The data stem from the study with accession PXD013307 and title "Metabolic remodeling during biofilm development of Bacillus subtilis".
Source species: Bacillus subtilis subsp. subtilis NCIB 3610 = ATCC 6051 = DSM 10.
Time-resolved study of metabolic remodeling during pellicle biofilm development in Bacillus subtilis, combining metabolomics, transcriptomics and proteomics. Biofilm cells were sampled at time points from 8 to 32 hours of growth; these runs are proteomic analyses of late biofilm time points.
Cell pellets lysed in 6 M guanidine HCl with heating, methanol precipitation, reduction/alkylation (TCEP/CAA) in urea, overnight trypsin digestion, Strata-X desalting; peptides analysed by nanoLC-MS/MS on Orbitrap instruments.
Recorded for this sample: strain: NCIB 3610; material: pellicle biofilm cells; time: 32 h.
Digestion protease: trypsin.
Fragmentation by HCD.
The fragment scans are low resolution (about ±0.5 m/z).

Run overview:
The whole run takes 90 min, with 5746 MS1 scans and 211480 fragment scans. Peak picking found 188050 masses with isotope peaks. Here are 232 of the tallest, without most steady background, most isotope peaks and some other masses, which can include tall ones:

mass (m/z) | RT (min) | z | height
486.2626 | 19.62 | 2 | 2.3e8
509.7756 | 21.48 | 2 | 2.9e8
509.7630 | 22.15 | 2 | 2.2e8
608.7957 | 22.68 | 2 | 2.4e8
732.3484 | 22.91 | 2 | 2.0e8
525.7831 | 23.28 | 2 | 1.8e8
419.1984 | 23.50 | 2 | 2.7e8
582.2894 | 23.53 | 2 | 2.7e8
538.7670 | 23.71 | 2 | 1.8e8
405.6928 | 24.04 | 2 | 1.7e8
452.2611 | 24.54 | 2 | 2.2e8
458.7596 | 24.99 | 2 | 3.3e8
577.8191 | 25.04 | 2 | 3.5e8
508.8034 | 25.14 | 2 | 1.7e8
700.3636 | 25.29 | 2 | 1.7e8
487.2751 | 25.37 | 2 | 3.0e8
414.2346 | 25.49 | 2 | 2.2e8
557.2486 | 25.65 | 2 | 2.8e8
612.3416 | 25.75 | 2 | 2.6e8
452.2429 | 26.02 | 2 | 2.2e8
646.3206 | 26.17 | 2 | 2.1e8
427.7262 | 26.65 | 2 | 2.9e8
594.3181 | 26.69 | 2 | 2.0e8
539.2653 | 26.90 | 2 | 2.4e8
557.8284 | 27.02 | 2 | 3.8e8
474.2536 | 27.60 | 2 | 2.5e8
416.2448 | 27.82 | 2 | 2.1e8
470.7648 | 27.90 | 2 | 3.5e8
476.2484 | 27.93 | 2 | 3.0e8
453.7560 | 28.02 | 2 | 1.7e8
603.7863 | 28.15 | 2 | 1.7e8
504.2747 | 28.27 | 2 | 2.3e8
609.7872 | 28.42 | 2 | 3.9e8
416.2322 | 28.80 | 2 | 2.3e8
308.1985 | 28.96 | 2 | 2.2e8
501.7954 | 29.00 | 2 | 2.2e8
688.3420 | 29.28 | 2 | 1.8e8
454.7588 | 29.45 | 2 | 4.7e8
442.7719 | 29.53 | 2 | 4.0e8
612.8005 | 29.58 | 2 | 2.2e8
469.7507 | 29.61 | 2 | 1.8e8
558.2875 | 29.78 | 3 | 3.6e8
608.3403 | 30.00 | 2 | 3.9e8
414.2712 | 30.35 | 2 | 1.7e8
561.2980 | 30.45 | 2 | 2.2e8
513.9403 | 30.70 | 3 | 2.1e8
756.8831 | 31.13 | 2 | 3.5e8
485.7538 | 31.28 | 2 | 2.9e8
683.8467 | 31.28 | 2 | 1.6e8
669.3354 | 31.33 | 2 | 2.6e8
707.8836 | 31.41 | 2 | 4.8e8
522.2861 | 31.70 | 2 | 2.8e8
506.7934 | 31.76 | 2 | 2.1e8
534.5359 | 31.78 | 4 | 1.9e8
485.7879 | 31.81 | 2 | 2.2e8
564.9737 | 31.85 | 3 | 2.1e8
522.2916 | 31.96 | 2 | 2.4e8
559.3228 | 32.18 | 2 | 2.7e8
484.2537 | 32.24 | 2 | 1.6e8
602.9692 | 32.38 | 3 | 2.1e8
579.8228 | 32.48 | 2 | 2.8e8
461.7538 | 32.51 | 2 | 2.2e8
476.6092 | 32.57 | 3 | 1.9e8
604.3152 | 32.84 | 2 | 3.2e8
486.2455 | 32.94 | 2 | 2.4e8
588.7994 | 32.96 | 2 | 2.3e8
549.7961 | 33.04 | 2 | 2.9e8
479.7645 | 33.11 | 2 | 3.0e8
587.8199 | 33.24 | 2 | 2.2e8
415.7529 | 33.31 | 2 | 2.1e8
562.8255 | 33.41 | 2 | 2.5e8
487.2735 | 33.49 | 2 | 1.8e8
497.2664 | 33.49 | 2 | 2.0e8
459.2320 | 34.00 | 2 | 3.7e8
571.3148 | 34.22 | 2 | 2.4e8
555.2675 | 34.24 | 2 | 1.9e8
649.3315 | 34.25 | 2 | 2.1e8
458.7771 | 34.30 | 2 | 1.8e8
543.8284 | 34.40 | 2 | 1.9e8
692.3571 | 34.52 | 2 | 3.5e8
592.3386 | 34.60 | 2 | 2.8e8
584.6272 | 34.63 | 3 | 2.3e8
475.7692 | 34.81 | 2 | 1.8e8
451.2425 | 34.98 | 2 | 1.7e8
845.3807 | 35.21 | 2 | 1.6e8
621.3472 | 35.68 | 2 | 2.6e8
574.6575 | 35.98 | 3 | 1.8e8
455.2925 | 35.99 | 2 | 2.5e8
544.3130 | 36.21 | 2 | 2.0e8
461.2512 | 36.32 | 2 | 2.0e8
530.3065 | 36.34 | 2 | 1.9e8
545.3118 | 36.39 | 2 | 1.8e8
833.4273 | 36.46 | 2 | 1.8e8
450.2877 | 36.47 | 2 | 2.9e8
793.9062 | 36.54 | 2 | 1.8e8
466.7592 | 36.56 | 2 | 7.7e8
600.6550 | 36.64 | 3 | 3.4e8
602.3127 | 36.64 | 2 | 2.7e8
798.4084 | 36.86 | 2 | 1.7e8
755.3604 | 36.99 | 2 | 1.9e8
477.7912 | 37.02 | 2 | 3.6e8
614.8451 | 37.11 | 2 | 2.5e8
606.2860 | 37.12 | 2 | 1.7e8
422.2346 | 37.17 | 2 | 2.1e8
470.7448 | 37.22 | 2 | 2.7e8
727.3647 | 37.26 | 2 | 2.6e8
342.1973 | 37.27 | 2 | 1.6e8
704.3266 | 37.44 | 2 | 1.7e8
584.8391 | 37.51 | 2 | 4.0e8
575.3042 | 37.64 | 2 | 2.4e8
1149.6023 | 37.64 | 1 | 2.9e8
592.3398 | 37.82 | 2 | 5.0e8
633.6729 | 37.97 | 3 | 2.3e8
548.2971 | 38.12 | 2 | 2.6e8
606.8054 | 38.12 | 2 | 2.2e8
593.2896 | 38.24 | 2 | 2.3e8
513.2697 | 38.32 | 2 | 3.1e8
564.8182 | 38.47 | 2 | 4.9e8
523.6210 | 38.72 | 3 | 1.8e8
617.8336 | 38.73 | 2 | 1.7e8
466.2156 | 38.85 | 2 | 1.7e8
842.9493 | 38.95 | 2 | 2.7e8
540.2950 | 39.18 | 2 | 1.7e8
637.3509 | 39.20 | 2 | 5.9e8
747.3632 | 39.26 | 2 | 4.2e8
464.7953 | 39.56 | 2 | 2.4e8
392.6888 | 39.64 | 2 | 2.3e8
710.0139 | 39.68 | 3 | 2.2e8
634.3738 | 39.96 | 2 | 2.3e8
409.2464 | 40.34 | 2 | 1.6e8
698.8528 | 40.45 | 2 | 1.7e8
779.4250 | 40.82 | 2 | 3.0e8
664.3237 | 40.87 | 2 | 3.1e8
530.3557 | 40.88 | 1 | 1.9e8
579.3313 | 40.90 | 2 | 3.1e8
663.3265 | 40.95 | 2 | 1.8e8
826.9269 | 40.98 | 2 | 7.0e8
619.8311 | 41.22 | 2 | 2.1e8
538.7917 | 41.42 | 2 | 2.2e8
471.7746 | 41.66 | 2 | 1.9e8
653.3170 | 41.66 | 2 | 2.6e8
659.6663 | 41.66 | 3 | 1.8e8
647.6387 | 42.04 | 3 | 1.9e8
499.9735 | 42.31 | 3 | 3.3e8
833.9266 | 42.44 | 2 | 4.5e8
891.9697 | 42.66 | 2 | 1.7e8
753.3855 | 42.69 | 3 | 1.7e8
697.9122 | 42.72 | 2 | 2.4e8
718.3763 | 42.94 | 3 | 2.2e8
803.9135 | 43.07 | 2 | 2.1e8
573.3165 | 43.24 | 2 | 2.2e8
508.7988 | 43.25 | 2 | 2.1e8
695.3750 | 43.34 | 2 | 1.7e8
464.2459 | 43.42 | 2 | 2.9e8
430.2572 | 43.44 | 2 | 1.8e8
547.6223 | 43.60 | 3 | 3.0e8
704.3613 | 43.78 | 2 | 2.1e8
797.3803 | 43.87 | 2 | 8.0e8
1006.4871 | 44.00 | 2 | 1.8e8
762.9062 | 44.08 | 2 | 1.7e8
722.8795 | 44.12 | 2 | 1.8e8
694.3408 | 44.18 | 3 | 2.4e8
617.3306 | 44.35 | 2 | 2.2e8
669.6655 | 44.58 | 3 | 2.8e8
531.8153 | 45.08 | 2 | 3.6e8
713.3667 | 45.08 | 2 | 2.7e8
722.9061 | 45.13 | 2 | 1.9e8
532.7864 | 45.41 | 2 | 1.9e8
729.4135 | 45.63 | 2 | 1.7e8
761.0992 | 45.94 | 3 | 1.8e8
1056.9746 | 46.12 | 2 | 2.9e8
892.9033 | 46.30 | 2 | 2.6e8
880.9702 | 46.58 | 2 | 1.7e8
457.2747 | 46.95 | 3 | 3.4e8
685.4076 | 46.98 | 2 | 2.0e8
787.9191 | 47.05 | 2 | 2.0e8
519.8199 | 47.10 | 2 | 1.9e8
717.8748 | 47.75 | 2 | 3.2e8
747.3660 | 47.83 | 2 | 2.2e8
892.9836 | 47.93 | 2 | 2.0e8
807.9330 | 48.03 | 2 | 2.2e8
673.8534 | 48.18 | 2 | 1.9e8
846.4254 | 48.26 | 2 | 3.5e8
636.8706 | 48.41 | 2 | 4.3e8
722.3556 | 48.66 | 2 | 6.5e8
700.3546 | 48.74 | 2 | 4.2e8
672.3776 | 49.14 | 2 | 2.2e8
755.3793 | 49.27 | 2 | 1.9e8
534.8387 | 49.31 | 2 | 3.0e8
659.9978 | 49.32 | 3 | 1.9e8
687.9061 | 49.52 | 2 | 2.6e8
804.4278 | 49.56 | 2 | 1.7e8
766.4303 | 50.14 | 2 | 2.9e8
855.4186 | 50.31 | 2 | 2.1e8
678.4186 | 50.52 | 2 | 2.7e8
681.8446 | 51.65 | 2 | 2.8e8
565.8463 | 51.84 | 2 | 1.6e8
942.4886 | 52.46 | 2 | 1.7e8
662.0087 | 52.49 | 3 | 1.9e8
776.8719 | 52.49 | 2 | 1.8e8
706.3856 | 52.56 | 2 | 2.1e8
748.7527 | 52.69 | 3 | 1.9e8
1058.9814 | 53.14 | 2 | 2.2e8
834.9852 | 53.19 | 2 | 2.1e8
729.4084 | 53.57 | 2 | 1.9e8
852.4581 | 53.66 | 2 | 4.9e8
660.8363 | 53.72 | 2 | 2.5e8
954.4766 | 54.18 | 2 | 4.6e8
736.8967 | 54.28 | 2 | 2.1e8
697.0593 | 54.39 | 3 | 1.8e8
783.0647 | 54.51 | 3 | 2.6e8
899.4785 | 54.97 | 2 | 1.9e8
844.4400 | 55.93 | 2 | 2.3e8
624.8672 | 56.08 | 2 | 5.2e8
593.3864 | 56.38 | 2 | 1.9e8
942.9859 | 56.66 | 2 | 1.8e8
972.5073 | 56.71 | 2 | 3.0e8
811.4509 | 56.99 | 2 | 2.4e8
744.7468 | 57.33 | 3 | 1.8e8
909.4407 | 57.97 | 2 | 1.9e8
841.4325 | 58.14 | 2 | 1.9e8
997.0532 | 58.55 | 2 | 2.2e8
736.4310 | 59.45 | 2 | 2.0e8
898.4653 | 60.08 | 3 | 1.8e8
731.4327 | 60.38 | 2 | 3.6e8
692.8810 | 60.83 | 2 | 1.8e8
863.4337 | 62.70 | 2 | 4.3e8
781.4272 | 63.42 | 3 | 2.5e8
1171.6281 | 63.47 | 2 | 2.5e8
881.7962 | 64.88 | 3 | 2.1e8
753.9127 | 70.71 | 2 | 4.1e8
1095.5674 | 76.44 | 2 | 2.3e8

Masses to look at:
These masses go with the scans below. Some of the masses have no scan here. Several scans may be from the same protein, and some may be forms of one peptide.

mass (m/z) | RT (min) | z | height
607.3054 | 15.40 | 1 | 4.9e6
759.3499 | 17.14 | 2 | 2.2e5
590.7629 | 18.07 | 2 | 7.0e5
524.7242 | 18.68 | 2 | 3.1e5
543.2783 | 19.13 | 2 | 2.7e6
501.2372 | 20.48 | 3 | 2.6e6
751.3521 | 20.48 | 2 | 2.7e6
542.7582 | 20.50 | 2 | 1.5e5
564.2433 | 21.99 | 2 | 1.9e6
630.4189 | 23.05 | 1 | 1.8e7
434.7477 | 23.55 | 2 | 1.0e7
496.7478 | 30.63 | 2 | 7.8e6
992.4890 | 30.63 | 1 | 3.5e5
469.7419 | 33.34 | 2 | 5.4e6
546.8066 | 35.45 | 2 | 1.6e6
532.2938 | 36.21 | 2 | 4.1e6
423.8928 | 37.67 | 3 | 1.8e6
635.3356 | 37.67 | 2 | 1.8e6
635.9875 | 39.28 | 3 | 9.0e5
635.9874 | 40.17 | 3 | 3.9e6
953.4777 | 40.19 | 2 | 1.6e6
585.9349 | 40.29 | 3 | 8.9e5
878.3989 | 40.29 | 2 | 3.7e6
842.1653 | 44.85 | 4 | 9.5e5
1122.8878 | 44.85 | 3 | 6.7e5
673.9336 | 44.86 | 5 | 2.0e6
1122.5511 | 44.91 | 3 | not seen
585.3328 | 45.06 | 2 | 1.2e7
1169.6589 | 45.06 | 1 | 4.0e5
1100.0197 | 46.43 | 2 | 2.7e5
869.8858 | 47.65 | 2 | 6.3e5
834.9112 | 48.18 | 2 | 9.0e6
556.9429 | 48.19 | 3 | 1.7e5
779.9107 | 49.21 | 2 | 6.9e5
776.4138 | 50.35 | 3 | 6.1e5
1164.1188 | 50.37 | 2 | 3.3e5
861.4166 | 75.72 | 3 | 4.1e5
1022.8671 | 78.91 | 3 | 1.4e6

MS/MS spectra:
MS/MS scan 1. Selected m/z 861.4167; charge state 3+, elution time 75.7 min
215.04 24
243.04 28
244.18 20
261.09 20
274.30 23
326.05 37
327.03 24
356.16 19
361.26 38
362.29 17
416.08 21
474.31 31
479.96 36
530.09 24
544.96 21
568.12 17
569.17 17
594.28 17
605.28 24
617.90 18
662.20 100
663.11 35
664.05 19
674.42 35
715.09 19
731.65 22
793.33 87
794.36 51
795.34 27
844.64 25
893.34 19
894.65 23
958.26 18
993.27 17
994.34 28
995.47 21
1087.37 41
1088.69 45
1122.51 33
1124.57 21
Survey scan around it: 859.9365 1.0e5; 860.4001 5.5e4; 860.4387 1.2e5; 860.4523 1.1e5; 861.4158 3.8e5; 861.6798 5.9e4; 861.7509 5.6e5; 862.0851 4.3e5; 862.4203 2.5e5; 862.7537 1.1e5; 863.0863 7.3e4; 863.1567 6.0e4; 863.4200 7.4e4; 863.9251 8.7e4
Possible sequences:
- HVESFDNEEFLLETVMGMLSVR: high
What each peak is: 662.20 -> y6, 793.33 -> y7, 794.36 -> y7 iso1, 1087.37 -> b9, 361.26 -> y3, 479.96 -> b8^2+, 663.11 -> y6 iso1, 674.42 -> b11^2+, 1122.51 -> y10, 474.31 -> y4, 605.28 -> y5, 617.90 -> b10^2+, 958.26 -> b8

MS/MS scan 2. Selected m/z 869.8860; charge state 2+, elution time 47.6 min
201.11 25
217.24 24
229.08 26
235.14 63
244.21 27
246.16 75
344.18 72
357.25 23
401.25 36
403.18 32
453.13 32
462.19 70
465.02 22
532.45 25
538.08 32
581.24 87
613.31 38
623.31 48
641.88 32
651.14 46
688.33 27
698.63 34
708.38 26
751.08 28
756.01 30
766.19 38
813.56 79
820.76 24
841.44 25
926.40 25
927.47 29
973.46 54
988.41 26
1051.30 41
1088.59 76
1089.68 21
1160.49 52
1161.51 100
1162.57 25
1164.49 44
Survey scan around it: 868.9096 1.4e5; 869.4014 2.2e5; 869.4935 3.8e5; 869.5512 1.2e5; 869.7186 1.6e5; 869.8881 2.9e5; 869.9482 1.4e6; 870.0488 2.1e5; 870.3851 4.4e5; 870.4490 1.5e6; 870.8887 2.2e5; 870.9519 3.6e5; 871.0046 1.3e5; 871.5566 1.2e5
Possible sequences:
- [-17.0265]-QQYYNAFNQYNFR: fairly high
What each peak is: 581.24 -> y4-H2O, 403.18 -> b3, 988.41 -> y7, 841.44 -> y6

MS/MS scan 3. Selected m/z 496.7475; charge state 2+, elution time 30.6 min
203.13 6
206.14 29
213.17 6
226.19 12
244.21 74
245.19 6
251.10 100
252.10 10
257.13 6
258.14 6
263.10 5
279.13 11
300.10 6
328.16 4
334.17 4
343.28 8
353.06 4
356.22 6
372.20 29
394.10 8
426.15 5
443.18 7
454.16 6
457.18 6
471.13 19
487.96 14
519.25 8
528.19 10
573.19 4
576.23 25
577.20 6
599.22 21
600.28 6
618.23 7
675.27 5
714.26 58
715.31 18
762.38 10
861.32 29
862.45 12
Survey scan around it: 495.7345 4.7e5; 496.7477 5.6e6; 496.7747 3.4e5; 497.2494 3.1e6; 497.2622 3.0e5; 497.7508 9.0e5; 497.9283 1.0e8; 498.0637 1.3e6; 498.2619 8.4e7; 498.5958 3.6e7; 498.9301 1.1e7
Possible sequences:
- MFDAANVPK: high
What each peak is: 251.10 -> a2, 244.21 -> y2, 714.26 -> y7, 861.32 -> y8, 599.22 -> y6, 715.31 -> y7 iso1, 487.96 -> precursor-H2O^2+, 226.19 -> y2-H2O, 862.45 -> y8 iso1, 279.13 -> b2, 528.19 -> y5, 343.28 -> y3, 394.10 -> b3, 457.18 -> y4, 600.28 -> y6 iso1, 300.10 -> y6^2+

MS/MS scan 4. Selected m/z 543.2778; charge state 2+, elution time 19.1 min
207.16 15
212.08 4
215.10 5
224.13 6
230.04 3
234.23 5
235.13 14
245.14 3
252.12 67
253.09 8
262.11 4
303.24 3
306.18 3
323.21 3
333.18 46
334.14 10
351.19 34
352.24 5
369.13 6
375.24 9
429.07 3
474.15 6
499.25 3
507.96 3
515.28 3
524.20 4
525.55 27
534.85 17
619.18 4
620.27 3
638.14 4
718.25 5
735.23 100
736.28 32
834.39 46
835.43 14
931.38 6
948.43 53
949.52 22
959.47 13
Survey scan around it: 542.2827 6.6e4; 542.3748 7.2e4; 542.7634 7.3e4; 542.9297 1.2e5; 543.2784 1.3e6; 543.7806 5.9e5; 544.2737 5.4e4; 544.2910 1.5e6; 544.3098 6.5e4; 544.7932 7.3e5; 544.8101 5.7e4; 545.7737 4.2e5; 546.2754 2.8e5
Possible sequences:
- HNVPNYVSR: high
What each peak is: 735.23 -> y6, 252.12 -> b2, 948.43 -> y8, 834.39 -> y7, 333.18 -> b3-H2O, 351.19 -> b3, 736.28 -> y6 iso1, 949.52 -> y8 iso1, 235.13 -> b2-NH3, 835.43 -> y7 iso1, 224.13 -> a2, 931.38 -> y8-NH3, 718.25 -> y6-NH3, 352.24 -> b3 iso1, 234.23 -> b2-H2O, 524.20 -> y4, 262.11 -> y2, 638.14 -> y5, 323.21 -> a3, 245.14 -> y2-NH3

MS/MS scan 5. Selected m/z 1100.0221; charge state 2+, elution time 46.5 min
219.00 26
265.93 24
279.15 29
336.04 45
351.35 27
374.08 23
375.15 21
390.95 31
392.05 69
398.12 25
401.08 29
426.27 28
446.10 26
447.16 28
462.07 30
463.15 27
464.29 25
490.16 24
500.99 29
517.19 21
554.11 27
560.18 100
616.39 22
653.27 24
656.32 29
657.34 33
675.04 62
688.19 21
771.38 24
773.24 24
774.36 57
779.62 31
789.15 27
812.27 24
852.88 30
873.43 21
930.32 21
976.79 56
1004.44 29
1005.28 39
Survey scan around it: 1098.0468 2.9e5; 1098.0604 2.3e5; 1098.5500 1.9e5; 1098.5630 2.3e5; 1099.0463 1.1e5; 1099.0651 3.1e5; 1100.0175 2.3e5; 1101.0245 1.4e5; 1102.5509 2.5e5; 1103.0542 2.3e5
Possible sequences:
- YDLAM[+15.9949]AGDVPYNVVDGENLK: fairly high
What each peak is: 560.18 -> y5, 392.05 -> b3, 675.04 -> y6, 774.36 -> y7, 279.15 -> b2, 653.27 -> a6, 374.08 -> y3 or b3-H2O, 873.43 -> y8

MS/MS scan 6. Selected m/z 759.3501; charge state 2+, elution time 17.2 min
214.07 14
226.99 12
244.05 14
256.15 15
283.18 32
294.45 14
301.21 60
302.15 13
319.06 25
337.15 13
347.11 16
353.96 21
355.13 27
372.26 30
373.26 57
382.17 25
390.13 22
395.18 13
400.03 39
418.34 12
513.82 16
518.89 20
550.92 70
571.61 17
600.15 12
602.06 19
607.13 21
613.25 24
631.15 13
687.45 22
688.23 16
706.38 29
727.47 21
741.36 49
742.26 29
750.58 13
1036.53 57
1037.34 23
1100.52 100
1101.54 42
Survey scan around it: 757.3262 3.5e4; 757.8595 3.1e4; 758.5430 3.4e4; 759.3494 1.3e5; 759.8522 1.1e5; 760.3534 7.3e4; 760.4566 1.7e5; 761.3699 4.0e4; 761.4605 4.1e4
Possible sequences:
- GSSSVPEQHDVTM[+15.9949]K: fairly high
What each peak is: 1100.52 -> y9, 550.92 -> y9^2+, 301.21 -> b4-H2O, 1101.54 -> y9 iso1, 400.03 -> b5-H2O, 319.06 -> b4, 390.13 -> a5, 687.45 -> y12^2+, 214.07 -> b3-H2O, 750.58 -> precursor-H2O^2+, 395.18 -> y3, 418.34 -> b5

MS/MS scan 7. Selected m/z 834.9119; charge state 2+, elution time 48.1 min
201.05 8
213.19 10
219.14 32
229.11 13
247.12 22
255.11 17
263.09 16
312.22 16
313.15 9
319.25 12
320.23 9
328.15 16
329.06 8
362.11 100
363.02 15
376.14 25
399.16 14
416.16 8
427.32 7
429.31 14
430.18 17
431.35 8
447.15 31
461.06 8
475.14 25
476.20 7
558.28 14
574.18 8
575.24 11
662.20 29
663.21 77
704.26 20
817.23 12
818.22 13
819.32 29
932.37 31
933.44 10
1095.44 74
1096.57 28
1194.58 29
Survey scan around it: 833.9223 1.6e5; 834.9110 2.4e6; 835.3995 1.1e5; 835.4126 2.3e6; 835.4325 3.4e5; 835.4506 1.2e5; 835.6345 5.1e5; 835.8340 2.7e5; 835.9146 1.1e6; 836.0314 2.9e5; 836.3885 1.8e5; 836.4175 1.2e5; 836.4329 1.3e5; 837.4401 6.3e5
Possible sequences:
- VFDLVYLDEQQGDK: high
What each peak is: 362.11 -> b3, 1095.44 -> y9, 219.14 -> a2, 447.15 -> y4, 932.37 -> y8, 1194.58 -> y10, 819.32 -> y7, 1096.57 -> y9 iso1, 475.14 -> b4, 247.12 -> b2, 704.26 -> y6, 430.18 -> y4-NH3, 363.02 -> b3 iso1, 558.28 -> y5-NH3, 229.11 -> b2-H2O, 319.25 -> y3, 575.24 -> y5, 933.44 -> y8 iso1, 574.18 -> b5, 476.20 -> b4 iso1

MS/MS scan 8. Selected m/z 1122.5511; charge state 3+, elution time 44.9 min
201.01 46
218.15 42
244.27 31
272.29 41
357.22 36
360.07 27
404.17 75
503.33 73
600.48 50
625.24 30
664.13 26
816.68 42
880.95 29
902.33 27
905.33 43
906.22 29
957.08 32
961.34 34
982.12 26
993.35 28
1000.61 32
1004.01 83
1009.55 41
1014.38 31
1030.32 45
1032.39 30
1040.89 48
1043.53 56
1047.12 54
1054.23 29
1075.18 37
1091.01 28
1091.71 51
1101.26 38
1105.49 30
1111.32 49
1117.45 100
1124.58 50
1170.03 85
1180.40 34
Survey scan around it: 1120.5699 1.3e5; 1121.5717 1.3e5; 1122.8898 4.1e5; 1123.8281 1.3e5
Possible sequences:
- EVKPFDVVDYRPSNSPLENHHGVMDVWAK: fairly high
What each peak is: 1004.01 -> y26^3+, 404.17 -> y3, 503.33 -> y4, 905.33 -> y8, 218.15 -> y2, 1009.55 -> y18^2+, 357.22 -> b3, 961.34 -> y17^2+, 906.22 -> y8 iso1

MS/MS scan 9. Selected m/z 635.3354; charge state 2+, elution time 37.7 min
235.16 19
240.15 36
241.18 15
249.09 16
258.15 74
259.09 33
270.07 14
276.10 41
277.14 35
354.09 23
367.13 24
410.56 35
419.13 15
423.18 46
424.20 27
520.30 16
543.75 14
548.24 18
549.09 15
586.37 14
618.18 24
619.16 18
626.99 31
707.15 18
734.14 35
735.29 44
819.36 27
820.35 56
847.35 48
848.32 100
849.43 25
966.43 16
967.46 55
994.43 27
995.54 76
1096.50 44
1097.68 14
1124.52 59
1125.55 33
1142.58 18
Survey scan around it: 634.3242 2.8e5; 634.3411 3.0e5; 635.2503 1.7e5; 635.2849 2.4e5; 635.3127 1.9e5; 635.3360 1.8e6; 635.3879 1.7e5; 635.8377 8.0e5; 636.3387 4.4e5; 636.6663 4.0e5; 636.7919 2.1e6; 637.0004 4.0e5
Possible sequences:
- VYREWLFEK: high
What each peak is: 847.35 -> b6, 423.18 -> y3, 276.10 -> y2, 734.14 -> b5, 994.43 -> b7, 819.36 -> a6, 235.16 -> a2, 548.24 -> b4, 966.43 -> a7, 419.13 -> b3

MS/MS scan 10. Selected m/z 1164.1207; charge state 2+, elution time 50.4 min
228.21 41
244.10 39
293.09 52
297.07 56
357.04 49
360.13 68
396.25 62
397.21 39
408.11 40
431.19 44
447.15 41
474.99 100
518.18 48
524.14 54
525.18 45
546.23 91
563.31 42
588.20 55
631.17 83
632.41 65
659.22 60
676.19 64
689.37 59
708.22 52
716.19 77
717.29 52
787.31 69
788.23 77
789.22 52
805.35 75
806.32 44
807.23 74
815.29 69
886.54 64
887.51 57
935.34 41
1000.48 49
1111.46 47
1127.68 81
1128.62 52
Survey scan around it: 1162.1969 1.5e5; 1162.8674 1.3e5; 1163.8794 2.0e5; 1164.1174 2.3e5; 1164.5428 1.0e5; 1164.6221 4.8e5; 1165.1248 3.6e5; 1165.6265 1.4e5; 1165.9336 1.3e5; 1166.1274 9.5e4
Possible sequences:
- VGYENLEPAQVQLAVQIEQAK: fairly high
What each peak is: 474.99 -> y4, 1127.68 -> y10, 716.19 -> y6, 788.23 -> b7-NH3, 805.35 -> b7, 815.29 -> y7, 787.31 -> b7-H2O, 676.19 -> b6, 886.54 -> y8, 659.22 -> b6-NH3, 588.20 -> y5, 1128.62 -> y10 iso1, 806.32 -> b7 iso1, 563.31 -> b5

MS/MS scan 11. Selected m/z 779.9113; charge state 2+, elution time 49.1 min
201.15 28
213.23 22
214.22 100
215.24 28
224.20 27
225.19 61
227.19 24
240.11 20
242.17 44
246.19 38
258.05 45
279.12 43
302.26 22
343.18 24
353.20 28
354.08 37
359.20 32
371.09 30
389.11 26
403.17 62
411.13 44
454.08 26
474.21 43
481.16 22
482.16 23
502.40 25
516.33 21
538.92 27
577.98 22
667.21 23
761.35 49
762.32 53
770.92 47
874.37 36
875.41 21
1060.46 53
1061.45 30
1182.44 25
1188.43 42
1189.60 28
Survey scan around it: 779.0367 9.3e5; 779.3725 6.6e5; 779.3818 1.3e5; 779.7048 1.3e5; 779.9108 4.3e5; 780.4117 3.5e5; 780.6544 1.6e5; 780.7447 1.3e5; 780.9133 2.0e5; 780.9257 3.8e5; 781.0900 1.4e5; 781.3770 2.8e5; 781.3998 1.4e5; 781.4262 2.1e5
Possible sequences:
- QLEGAGEITWDIVK: high
What each peak is: 214.22 -> a2, 1060.46 -> y9, 761.35 -> y6, 770.92 -> precursor-H2O^2+, 242.17 -> b2, 411.13 -> b4-NH3, 474.21 -> y4, 1188.43 -> y11, 246.19 -> y2, 354.08 -> b3-NH3, 874.37 -> y7, 359.20 -> y3, 1061.45 -> y9 iso1, 371.09 -> b3, 1189.60 -> y11 iso1, 353.20 -> b3-H2O, 224.20 -> b2-H2O, 502.40 -> y8^2+, 1182.44 -> b11-H2O, 343.18 -> a3, 667.21 -> b7-H2O, 482.16 -> b5-NH3, 481.16 -> b5-H2O, 875.41 -> y7 iso1

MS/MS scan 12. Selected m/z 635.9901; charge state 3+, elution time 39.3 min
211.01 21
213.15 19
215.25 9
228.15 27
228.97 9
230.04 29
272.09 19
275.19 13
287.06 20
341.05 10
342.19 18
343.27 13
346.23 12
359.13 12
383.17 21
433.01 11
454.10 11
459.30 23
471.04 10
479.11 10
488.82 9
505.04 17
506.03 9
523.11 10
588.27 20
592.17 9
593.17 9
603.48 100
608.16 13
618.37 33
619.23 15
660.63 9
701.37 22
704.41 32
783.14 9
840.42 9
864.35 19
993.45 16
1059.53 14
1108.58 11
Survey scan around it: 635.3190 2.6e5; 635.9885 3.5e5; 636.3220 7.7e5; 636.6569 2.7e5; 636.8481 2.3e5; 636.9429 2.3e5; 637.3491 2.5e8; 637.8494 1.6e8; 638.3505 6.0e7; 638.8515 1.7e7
Possible sequences:
- LNDGVSDPDEYLEIAKK: high
What each peak is: 603.48 -> y10^2+ or b11^2+, 704.41 -> y12^2+, 228.15 -> b2, 459.30 -> y4, 701.37 -> y6 or b7, 383.17 -> b4-NH3, 211.01 -> b2-NH3, 588.27 -> y5, 864.35 -> y7, 993.45 -> y8, 275.19 -> y2, 346.23 -> y3, 433.01 -> y7^2+, 1108.58 -> y9, 660.63 -> y11^2+

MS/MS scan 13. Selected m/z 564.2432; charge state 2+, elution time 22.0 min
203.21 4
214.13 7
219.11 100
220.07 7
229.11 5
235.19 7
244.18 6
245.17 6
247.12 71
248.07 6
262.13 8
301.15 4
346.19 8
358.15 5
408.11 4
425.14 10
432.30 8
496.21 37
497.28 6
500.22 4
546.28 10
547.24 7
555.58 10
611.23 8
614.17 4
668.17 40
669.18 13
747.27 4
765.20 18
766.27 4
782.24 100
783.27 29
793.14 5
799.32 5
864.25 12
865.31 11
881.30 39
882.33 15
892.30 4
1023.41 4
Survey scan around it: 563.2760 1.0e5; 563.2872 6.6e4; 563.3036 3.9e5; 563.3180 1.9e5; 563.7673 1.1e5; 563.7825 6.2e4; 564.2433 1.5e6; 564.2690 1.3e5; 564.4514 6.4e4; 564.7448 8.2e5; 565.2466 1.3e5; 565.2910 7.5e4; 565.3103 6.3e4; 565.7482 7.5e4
Possible sequences:
- DMVNGDAYSR: high
What each peak is: 219.11 -> a2, 782.24 -> y7, 247.12 -> b2, 668.17 -> y6, 881.30 -> y8, 496.21 -> y4, 783.27 -> y7 iso1, 765.20 -> y7-NH3, 882.33 -> y8 iso1, 669.18 -> y6 iso1, 864.25 -> y8-NH3, 425.14 -> y3, 346.19 -> b3, 611.23 -> y5, 262.13 -> y2, 245.17 -> y2-NH3, 497.28 -> y4 iso1, 244.18 -> y2-H2O, 229.11 -> b2-H2O, 408.11 -> y3-NH3, 500.22 -> b5-NH3, 614.17 -> b6-H2O, 766.27 -> y7-NH3 iso1

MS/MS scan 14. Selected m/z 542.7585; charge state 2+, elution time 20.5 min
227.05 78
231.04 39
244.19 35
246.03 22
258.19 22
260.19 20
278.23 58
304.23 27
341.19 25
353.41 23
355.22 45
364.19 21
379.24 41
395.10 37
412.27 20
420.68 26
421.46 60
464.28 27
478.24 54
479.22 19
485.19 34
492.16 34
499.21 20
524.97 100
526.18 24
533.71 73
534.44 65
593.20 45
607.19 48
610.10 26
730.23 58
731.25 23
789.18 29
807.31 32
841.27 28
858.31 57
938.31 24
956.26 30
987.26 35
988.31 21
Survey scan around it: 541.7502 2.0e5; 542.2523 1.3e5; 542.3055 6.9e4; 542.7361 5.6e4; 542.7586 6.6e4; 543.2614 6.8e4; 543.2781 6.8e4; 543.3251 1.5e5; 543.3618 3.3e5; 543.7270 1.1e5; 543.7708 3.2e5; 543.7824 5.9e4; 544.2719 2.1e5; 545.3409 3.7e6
Possible sequences:
- PEQHDVTMK: high
What each peak is: 227.05 -> b2, 533.71 -> precursor-H2O^2+, 730.23 -> y6, 278.23 -> y2, 858.31 -> y7, 478.24 -> y4, 607.19 -> b5, 593.20 -> y5, 355.22 -> b3, 379.24 -> y3, 987.26 -> y8, 492.16 -> b4, 807.31 -> b7, 789.18 -> b7-H2O, 841.27 -> y7-NH3, 304.23 -> b5^2+, 420.68 -> y7-H2O^2+, 938.31 -> b8, 731.25 -> y6 iso1, 988.31 -> y8 iso1, 260.19 -> y2-H2O, 479.22 -> y4 iso1

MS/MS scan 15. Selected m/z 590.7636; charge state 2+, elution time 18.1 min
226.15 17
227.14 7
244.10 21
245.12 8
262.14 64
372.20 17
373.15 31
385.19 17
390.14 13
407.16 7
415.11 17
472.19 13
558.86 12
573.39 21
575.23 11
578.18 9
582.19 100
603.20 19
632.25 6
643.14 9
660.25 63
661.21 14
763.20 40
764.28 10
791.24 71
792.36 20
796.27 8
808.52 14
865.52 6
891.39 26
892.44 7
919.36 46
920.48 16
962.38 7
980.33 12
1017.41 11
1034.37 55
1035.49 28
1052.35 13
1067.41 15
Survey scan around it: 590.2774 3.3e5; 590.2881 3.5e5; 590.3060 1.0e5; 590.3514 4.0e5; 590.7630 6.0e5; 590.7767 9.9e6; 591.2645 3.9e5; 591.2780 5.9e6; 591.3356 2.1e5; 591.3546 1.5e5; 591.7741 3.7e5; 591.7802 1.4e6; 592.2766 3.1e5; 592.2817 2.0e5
Possible sequences:
- LSDNDTQMEK: medium
What each peak is: 582.19 -> precursor-H2O^2+, 1034.37 -> b9, 1035.49 -> b9 iso1, 1067.41 -> y9, 390.14 -> y3-NH3, 980.33 -> y8, 1017.41 -> b9-NH3, 962.38 -> y8-H2O, 407.16 -> y3, 865.52 -> y7

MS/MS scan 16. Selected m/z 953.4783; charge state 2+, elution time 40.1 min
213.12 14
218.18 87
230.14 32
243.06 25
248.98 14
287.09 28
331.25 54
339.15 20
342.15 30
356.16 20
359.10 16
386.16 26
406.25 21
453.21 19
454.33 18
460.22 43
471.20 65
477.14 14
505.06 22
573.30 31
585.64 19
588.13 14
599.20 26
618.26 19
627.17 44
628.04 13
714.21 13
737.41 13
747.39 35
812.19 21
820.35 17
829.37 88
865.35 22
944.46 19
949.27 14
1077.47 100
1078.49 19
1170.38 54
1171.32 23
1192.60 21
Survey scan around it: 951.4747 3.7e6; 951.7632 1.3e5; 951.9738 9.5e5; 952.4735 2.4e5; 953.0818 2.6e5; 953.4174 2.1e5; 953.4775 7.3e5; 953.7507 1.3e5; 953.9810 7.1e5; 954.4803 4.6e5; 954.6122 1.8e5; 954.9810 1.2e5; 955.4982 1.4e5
Possible sequences:
- KLNDGVSDPDEYLEIAK: high
What each peak is: 1077.47 -> y9, 829.37 -> b8, 218.18 -> y2, 471.20 -> b4, 1170.38 -> b11, 331.25 -> y3, 627.17 -> b6, 460.22 -> y4, 573.30 -> y5, 599.20 -> a6, 1171.32 -> b11 iso1, 865.35 -> y7, 1192.60 -> y10, 339.15 -> b3-NH3, 356.16 -> b3, 944.46 -> precursor-H2O^2+, 453.21 -> b4-H2O, 1078.49 -> y9 iso1, 628.04 -> b6 iso1, 714.21 -> b7

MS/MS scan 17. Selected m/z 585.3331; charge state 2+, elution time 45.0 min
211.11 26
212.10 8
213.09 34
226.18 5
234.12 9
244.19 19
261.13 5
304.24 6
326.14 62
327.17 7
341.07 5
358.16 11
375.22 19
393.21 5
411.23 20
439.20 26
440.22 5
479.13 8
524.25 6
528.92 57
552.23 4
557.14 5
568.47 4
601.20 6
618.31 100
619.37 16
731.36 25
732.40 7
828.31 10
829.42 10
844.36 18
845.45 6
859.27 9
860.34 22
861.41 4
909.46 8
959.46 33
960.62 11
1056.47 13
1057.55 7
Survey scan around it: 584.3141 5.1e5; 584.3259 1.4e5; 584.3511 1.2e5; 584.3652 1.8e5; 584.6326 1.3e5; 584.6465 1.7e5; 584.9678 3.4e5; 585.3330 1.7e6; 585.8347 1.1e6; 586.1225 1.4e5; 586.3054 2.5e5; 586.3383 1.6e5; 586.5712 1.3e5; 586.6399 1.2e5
Possible sequences:
- IPDLLPYNPK: high
What each peak is: 618.31 -> y5, 326.14 -> b3, 528.92 -> y9^2+, 959.46 -> y8, 439.20 -> b4, 211.11 -> b2, 731.36 -> y6, 411.23 -> a4, 244.19 -> y2, 844.36 -> y7, 619.37 -> y5 iso1, 1056.47 -> y9, 358.16 -> y3, 960.62 -> y8 iso1, 909.46 -> b8-NH3, 732.40 -> y6 iso1, 1057.55 -> y9 iso1, 524.25 -> a5, 845.45 -> y7 iso1, 601.20 -> y5-NH3, 440.22 -> b4 iso1, 341.07 -> y3-NH3, 226.18 -> y2-H2O, 552.23 -> b5

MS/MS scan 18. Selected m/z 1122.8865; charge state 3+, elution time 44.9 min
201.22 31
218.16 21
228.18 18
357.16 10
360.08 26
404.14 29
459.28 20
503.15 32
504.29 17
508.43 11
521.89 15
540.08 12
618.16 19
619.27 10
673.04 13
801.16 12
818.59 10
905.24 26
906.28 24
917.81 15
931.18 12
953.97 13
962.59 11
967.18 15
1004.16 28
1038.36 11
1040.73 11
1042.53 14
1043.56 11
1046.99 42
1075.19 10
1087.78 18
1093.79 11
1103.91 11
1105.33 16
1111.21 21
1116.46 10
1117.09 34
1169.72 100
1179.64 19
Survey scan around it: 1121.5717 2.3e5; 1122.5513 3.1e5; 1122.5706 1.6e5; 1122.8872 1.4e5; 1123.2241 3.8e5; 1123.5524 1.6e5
Possible sequences:
- EVKPFDVVDYRPSNSPLENHHGVMDVWAK with an M+1 precursor: low
- EVKPFDVVDYRPSNSPLEN[+0.9840]HHGVMDVWAK: very low
- EVKPFDVVDYRPSN[+0.9840]SPLENHHGVMDVWAK: very low
What each peak is, assuming the first: 1046.99 -> y27^3+, 503.15 -> y4, 201.22 -> a2, 404.14 -> y3, 905.24 -> y8, 218.16 -> y2, 618.16 -> y5, 1179.64 -> y10, 1087.78 -> y19^2+, 521.89 -> y9^2+, 917.81 -> y16^2+, 1042.53 -> y9, 1093.79 -> b19^2+, 1043.56 -> y9 iso1, 1116.46 -> precursor-H2O^3+, 357.16 -> b3, 619.27 -> y5 iso1

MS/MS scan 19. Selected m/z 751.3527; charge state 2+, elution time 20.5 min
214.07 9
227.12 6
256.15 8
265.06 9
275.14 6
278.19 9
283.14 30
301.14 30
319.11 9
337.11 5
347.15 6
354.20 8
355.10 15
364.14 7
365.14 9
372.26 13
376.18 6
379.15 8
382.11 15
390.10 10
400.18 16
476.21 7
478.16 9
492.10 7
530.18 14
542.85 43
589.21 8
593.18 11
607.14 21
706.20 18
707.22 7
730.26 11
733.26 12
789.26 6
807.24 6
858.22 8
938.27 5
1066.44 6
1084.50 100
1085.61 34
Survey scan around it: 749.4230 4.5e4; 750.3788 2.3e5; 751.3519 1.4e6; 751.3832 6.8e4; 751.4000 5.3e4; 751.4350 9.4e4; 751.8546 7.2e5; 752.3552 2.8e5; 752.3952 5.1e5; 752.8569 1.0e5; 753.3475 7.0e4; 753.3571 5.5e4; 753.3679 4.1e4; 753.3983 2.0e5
Compared with scan 6, this peptide measures about 15.99 Da lighter. Recurring here: that scan's b4. Shifted by that mass, divided by the ion's charge: that scan's y3 to 379.15, y9 to 1084.50, y9^2+ to 542.85.
Possible sequences:
- GSSSVPEQHDVTMK: high
What each peak is: 1084.50 -> y9, 542.85 -> y9^2+, 1085.61 -> y9 iso1, 301.14 -> b4-H2O, 400.18 -> b5-H2O, 593.18 -> y5, 730.26 -> y6, 390.10 -> a5, 214.07 -> b3-H2O, 319.11 -> b4, 478.16 -> y4, 278.19 -> y2, 858.22 -> y7, 379.15 -> y3, 1066.44 -> y9-H2O

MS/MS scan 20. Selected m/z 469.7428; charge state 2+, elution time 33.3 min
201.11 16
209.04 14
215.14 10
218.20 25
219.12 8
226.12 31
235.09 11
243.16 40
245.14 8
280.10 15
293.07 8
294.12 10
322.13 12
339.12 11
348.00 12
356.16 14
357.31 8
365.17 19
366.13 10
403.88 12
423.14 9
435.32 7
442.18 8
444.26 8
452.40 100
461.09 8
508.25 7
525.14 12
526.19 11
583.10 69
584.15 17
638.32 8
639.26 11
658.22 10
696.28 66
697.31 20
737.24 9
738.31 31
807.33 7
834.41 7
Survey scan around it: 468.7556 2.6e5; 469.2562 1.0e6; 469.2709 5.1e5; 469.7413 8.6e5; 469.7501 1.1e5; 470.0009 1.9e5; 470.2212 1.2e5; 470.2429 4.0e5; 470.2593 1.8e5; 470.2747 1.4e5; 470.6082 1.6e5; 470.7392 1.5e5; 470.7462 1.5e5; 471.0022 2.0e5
Possible sequences:
- NQLMSFAK: high
What each peak is: 452.40 -> y4, 583.10 -> y5, 696.28 -> y6, 243.16 -> b2, 226.12 -> b2-NH3, 218.20 -> y2, 697.31 -> y6 iso1, 365.17 -> y3, 584.15 -> y5 iso1, 201.11 -> y2-NH3, 356.16 -> b3, 339.12 -> b3-NH3, 215.14 -> a2, 435.32 -> y4-NH3, 807.33 -> y7-NH3

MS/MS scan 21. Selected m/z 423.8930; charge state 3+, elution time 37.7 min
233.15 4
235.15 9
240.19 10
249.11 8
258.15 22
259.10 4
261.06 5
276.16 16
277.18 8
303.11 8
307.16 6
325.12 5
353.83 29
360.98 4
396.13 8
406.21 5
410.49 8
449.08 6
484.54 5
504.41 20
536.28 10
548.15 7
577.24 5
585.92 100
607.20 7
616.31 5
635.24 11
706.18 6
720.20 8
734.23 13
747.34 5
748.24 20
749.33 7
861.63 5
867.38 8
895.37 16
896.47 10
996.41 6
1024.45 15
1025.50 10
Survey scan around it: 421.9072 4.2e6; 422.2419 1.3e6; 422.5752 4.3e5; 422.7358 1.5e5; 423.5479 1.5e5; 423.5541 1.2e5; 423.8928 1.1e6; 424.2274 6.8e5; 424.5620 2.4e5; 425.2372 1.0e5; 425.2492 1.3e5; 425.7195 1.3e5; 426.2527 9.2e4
Same neutral mass as scan 9, in a different charge state and at about the same time. Shared peaks include that scan's b4, b5 and y2.
Possible sequences:
- VYREWLFEK: high
What each peak is: 585.92 -> y8^2+, 258.15 -> y2-H2O, 504.41 -> y7^2+, 276.16 -> y2, 734.23 -> b5, 536.28 -> y4, 235.15 -> a2, 548.15 -> b4, 406.21 -> y3-NH3

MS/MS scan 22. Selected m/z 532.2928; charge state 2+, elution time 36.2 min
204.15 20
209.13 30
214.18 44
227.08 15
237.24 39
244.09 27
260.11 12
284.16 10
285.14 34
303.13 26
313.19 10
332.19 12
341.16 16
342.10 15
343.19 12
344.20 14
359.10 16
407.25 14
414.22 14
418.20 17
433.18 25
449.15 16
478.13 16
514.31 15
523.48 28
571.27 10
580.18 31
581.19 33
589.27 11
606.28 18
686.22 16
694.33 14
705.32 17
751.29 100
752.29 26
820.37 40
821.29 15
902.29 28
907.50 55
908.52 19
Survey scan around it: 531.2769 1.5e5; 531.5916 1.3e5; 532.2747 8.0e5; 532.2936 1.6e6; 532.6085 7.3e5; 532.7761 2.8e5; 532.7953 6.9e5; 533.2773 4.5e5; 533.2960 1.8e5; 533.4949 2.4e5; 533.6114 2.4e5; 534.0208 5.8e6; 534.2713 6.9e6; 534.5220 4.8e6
Possible sequences:
- GVGVGLYDVGK: high
What each peak is: 751.29 -> y7, 907.50 -> y9, 214.18 -> b3, 285.14 -> y3-H2O or a4, 581.19 -> y5, 523.48 -> precursor-H2O^2+, 752.29 -> y7 iso1, 303.13 -> y3, 204.15 -> y2, 908.52 -> y9 iso1, 418.20 -> y4, 694.33 -> y6, 313.19 -> b4

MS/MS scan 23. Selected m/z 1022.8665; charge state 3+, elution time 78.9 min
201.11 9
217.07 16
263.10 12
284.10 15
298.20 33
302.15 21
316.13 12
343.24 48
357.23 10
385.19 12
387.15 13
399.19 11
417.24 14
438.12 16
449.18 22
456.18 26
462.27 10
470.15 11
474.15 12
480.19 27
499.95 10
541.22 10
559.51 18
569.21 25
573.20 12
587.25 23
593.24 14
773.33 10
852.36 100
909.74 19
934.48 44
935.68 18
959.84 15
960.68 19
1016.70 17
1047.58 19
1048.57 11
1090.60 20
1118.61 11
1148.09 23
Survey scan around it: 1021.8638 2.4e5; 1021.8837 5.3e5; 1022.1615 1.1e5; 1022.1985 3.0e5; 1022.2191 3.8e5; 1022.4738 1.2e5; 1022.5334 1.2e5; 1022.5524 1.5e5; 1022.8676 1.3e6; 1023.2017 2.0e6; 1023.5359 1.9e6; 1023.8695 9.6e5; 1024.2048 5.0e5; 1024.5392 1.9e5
Possible sequences:
- DTVTGLWDFITDPGETLSALGNAVIHPVK: low
- DTVTGIWDFITDPGETLSALGNAVIHPVK: low
What each peak is, assuming the first: 852.36 -> y17^2+, 343.24 -> y3, 934.48 -> y9, 298.20 -> b3-H2O, 480.19 -> y4, 456.18 -> b5-H2O, 569.21 -> b6-H2O, 587.25 -> b6, 1148.09 -> y22^2+, 909.74 -> y18^2+, 1047.58 -> y10, 1016.70 -> y20^2+, 217.07 -> b2, 959.84 -> y19^2+, 417.24 -> b4, 593.24 -> y5, 474.15 -> b5, 316.13 -> b3, 1118.61 -> y11, 399.19 -> b4-H2O, 1048.57 -> y10 iso1, 462.27 -> y4-H2O, 773.33 -> b7

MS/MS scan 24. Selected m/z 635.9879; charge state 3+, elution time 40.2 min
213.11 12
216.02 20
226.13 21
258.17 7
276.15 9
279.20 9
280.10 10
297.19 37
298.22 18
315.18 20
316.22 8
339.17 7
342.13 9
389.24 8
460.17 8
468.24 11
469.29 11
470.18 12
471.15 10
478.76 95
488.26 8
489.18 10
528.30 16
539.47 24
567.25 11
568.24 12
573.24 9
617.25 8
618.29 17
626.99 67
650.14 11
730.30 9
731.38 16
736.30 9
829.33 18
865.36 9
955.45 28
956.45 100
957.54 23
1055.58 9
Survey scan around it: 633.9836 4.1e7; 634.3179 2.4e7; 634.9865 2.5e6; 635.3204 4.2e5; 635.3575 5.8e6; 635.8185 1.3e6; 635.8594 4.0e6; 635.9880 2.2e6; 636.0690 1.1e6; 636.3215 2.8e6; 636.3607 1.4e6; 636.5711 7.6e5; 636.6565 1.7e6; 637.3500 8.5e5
The same neutral mass as scan 16, in a different charge state and at about the same time. Recurring here: that scan's b6, b8, y4, y5 and y7.
Possible sequences:
- KLNDGVSDPDEYLEIAK: high
What each peak is: 626.99 -> b6, 539.47 -> y9^2+, 829.33 -> b8, 528.30 -> b5, 865.36 -> y7, 736.30 -> y6, 573.24 -> y5, 460.17 -> y4, 339.17 -> b3-NH3

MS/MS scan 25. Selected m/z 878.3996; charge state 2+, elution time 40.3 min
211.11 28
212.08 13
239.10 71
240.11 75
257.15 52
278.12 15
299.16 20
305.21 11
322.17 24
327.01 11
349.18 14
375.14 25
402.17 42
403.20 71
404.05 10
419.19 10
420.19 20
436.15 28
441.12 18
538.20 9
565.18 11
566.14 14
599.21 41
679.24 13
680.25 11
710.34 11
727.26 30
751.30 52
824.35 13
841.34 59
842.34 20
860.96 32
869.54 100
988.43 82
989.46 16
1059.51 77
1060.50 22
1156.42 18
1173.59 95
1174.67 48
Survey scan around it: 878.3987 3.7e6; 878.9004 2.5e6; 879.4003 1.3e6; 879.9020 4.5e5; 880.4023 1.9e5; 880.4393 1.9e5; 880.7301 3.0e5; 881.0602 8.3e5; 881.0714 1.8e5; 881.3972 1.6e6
Against scan 2, the neutral mass is about 17.03 Da heavier. Recurring here: scan 2's y6 and y7. Shifted by that mass: that scan's b3 to 420.19.
Possible sequences:
- QQYYNAFNQYNFR: high
What each peak is: 869.54 -> precursor-H2O^2+, 1173.59 -> y9, 988.43 -> y7, 1059.51 -> y8, 240.11 -> b2-NH3, 403.20 -> b3-NH3, 239.10 -> b2-H2O, 841.34 -> y6, 257.15 -> b2, 751.30 -> b6-NH3, 1174.67 -> y9 iso1, 402.17 -> b3-H2O, 599.21 -> y4, 727.26 -> y5, 436.15 -> y3, 322.17 -> y2, 1060.50 -> y8 iso1, 420.19 -> b3, 842.34 -> y6 iso1, 1156.42 -> y9-NH3, 989.46 -> y7 iso1, 566.14 -> b4-NH3, 679.24 -> b5-H2O, 824.35 -> y6-NH3, 565.18 -> b4-H2O, 710.34 -> y5-NH3, 305.21 -> y2-NH3, 404.05 -> b3-NH3 iso1, 419.19 -> y3-NH3

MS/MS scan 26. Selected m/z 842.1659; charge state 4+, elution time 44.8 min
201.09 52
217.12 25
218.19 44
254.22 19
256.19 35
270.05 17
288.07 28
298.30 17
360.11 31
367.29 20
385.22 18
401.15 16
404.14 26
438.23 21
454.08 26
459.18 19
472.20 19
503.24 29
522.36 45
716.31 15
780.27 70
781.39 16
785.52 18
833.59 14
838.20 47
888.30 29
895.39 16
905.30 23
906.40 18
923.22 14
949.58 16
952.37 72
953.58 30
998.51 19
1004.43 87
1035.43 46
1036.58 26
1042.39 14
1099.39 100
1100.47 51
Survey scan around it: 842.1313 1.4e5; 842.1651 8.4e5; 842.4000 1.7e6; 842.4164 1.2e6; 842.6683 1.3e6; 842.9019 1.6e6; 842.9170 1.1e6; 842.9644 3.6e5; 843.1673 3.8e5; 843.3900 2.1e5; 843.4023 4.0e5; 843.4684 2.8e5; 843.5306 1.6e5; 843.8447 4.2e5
The same neutral mass as scan 8, at another charge and at about the same time. Recurring here: scan 8's y2, y3, y4 and y8.
Possible sequences:
- EVKPFDVVDYRPSNSPLENHHGVMDVWAK: fairly high
What each peak is: 201.09 -> a2, 218.19 -> y2, 888.30 -> y8-NH3, 503.24 -> y4, 454.08 -> b4, 404.14 -> y3, 905.30 -> y8, 716.31 -> b6, 1042.39 -> y9

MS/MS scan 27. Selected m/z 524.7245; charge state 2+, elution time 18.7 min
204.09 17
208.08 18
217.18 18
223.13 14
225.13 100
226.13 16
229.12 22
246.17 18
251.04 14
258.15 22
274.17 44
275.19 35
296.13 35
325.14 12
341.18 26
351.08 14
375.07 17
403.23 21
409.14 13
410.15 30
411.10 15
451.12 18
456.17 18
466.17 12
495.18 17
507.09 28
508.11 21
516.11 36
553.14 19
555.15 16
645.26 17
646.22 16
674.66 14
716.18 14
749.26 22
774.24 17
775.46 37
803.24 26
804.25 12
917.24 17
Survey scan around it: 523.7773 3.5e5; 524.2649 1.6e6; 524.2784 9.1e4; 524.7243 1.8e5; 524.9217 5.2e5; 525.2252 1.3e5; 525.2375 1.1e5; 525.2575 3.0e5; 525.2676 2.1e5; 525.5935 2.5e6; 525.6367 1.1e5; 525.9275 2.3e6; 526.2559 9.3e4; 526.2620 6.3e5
Possible sequences:
- MNSYYDQK: high
What each peak is: 516.11 -> precursor-H2O^2+, 803.24 -> y6, 229.12 -> b2-NH3, 258.15 -> y2-NH3, 553.14 -> y4, 246.17 -> b2, 774.24 -> b6, 917.24 -> y7, 716.18 -> y5, 804.25 -> y6 iso1

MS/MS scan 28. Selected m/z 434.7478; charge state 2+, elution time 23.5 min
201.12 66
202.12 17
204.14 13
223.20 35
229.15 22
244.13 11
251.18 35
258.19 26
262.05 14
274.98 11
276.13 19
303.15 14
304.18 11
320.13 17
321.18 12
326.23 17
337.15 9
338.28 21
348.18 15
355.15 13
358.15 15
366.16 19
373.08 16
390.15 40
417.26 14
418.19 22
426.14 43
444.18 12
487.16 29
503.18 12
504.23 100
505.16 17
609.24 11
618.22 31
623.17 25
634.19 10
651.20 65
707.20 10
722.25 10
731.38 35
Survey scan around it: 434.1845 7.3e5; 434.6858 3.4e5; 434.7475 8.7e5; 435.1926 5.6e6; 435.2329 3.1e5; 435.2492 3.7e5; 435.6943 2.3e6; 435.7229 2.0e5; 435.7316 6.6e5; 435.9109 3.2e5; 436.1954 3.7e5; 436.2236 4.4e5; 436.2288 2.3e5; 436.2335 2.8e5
Possible sequences:
- HLDISGVK: high
What each peak is: 426.14 -> precursor-H2O^2+, 390.15 -> y4, 731.38 -> y7, 223.20 -> a2, 251.18 -> b2, 618.22 -> y6, 623.17 -> b6, 229.15 -> y2-NH3, 366.16 -> b3, 348.18 -> b3-H2O, 303.15 -> y3, 503.18 -> y5, 722.25 -> b7

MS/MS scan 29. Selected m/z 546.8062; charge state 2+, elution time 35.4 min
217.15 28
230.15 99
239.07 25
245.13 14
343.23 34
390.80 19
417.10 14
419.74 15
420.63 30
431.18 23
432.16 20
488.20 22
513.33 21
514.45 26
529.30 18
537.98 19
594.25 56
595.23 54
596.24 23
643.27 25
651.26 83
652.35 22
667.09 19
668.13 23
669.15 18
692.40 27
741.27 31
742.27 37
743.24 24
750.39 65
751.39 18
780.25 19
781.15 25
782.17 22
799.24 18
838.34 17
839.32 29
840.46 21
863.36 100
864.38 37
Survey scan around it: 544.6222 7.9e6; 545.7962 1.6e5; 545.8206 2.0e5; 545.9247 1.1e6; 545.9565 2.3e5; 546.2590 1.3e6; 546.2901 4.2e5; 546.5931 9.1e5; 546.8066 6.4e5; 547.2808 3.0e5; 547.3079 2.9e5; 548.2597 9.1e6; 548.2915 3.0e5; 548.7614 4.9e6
Possible sequences:
- TQLVYAIER: high
What each peak is: 863.36 -> y7, 230.15 -> b2, 651.26 -> y5, 750.39 -> y6, 864.38 -> y7 iso1, 343.23 -> b3, 652.35 -> y5 iso1, 488.20 -> y4, 537.98 -> precursor-H2O^2+, 751.39 -> y6 iso1, 417.10 -> y3

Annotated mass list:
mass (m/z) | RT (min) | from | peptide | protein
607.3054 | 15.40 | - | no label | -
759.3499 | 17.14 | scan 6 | GSSSVPEQHDVTM[+15.9949]K | yabP
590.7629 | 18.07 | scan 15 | LSDNDTQMEK (uncertain) | -
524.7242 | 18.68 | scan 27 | MNSYYDQK | yabP
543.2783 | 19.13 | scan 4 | HNVPNYVSR | yokI
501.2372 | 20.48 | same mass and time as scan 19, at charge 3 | GSSSVPEQHDVTMK | yabP
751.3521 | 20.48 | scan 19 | GSSSVPEQHDVTMK | yabP
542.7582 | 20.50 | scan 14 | PEQHDVTMK | yabP
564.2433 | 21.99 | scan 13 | DMVNGDAYSR | yokI (or a close relative)
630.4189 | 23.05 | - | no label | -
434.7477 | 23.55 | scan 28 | HLDISGVK | yabP
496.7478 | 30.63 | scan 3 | MFDAANVPK | yokI
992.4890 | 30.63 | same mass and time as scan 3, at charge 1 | MFDAANVPK | yokI
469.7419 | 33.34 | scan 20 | NQLMSFAK | yokI
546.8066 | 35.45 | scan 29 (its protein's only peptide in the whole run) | TQLVYAIER | zpaF (rests on one peptide)
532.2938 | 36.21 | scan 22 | GVGVGLYDVGK | yokI (or a close relative)
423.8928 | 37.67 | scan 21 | VYREWLFEK | yokI
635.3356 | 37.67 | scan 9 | VYREWLFEK | yokI
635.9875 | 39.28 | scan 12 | LNDGVSDPDEYLEIAKK | yokI (or a close relative)
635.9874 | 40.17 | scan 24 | KLNDGVSDPDEYLEIAK | yokI (or a close relative)
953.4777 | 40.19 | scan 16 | KLNDGVSDPDEYLEIAK | yokI (or a close relative)
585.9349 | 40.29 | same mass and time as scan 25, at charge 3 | QQYYNAFNQYNFR | yokI
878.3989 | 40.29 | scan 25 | QQYYNAFNQYNFR | yokI
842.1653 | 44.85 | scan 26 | EVKPFDVVDYRPSNSPLENHHGVMDVWAK | yokI
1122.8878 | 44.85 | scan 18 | EVKPFDVVDYRPSNSPLENHHGVMDVWAK with an M+1 precursor (uncertain) | yokI
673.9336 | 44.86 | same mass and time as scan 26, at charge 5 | EVKPFDVVDYRPSNSPLENHHGVMDVWAK | yokI
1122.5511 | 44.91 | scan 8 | EVKPFDVVDYRPSNSPLENHHGVMDVWAK | yokI
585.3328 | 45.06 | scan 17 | IPDLLPYNPK | yokI (or a close relative)
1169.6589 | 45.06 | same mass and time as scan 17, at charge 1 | IPDLLPYNPK | yokI (or a close relative)
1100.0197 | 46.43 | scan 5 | YDLAM[+15.9949]AGDVPYNVVDGENLK | yokI
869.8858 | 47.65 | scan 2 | [-17.0265]-QQYYNAFNQYNFR | yokI
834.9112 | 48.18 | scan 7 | VFDLVYLDEQQGDK | yabP
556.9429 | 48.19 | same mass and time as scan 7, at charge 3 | VFDLVYLDEQQGDK | yabP
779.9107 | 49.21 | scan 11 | QLEGAGEITWDIVK | yokI (or a close relative)
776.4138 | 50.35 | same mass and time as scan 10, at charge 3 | VGYENLEPAQVQLAVQIEQAK | yokI
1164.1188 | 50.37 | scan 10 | VGYENLEPAQVQLAVQIEQAK | yokI
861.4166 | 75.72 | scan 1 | HVESFDNEEFLLETVMGMLSVR | yabP
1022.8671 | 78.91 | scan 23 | DTVTGLWDFITDPGETLSALGNAVIHPVK (I or L uncertain) | yokI

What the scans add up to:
- Scans 1, 6, 7, 14, 19, 27 and 28: 6 peptides of Spore protein YabP (yabP, P37558). These scans cover residues 1-22, 26-55 and 77-90 of its 100 residues.
- Scans 2, 3, 4, 5, 8, 9, 10, 11, 12, 13, 16, 17, 18, 20, 21, 22, 23, 24, 25 and 26: 15 peptides of Toxin YokI (yokI, O31998). These scans cover residues 247-339, 355-364, 413-450, 455-492, 512-520, 546-554 and 558-570 of its 571 residues. 6 of the peptides could also come from a close relative.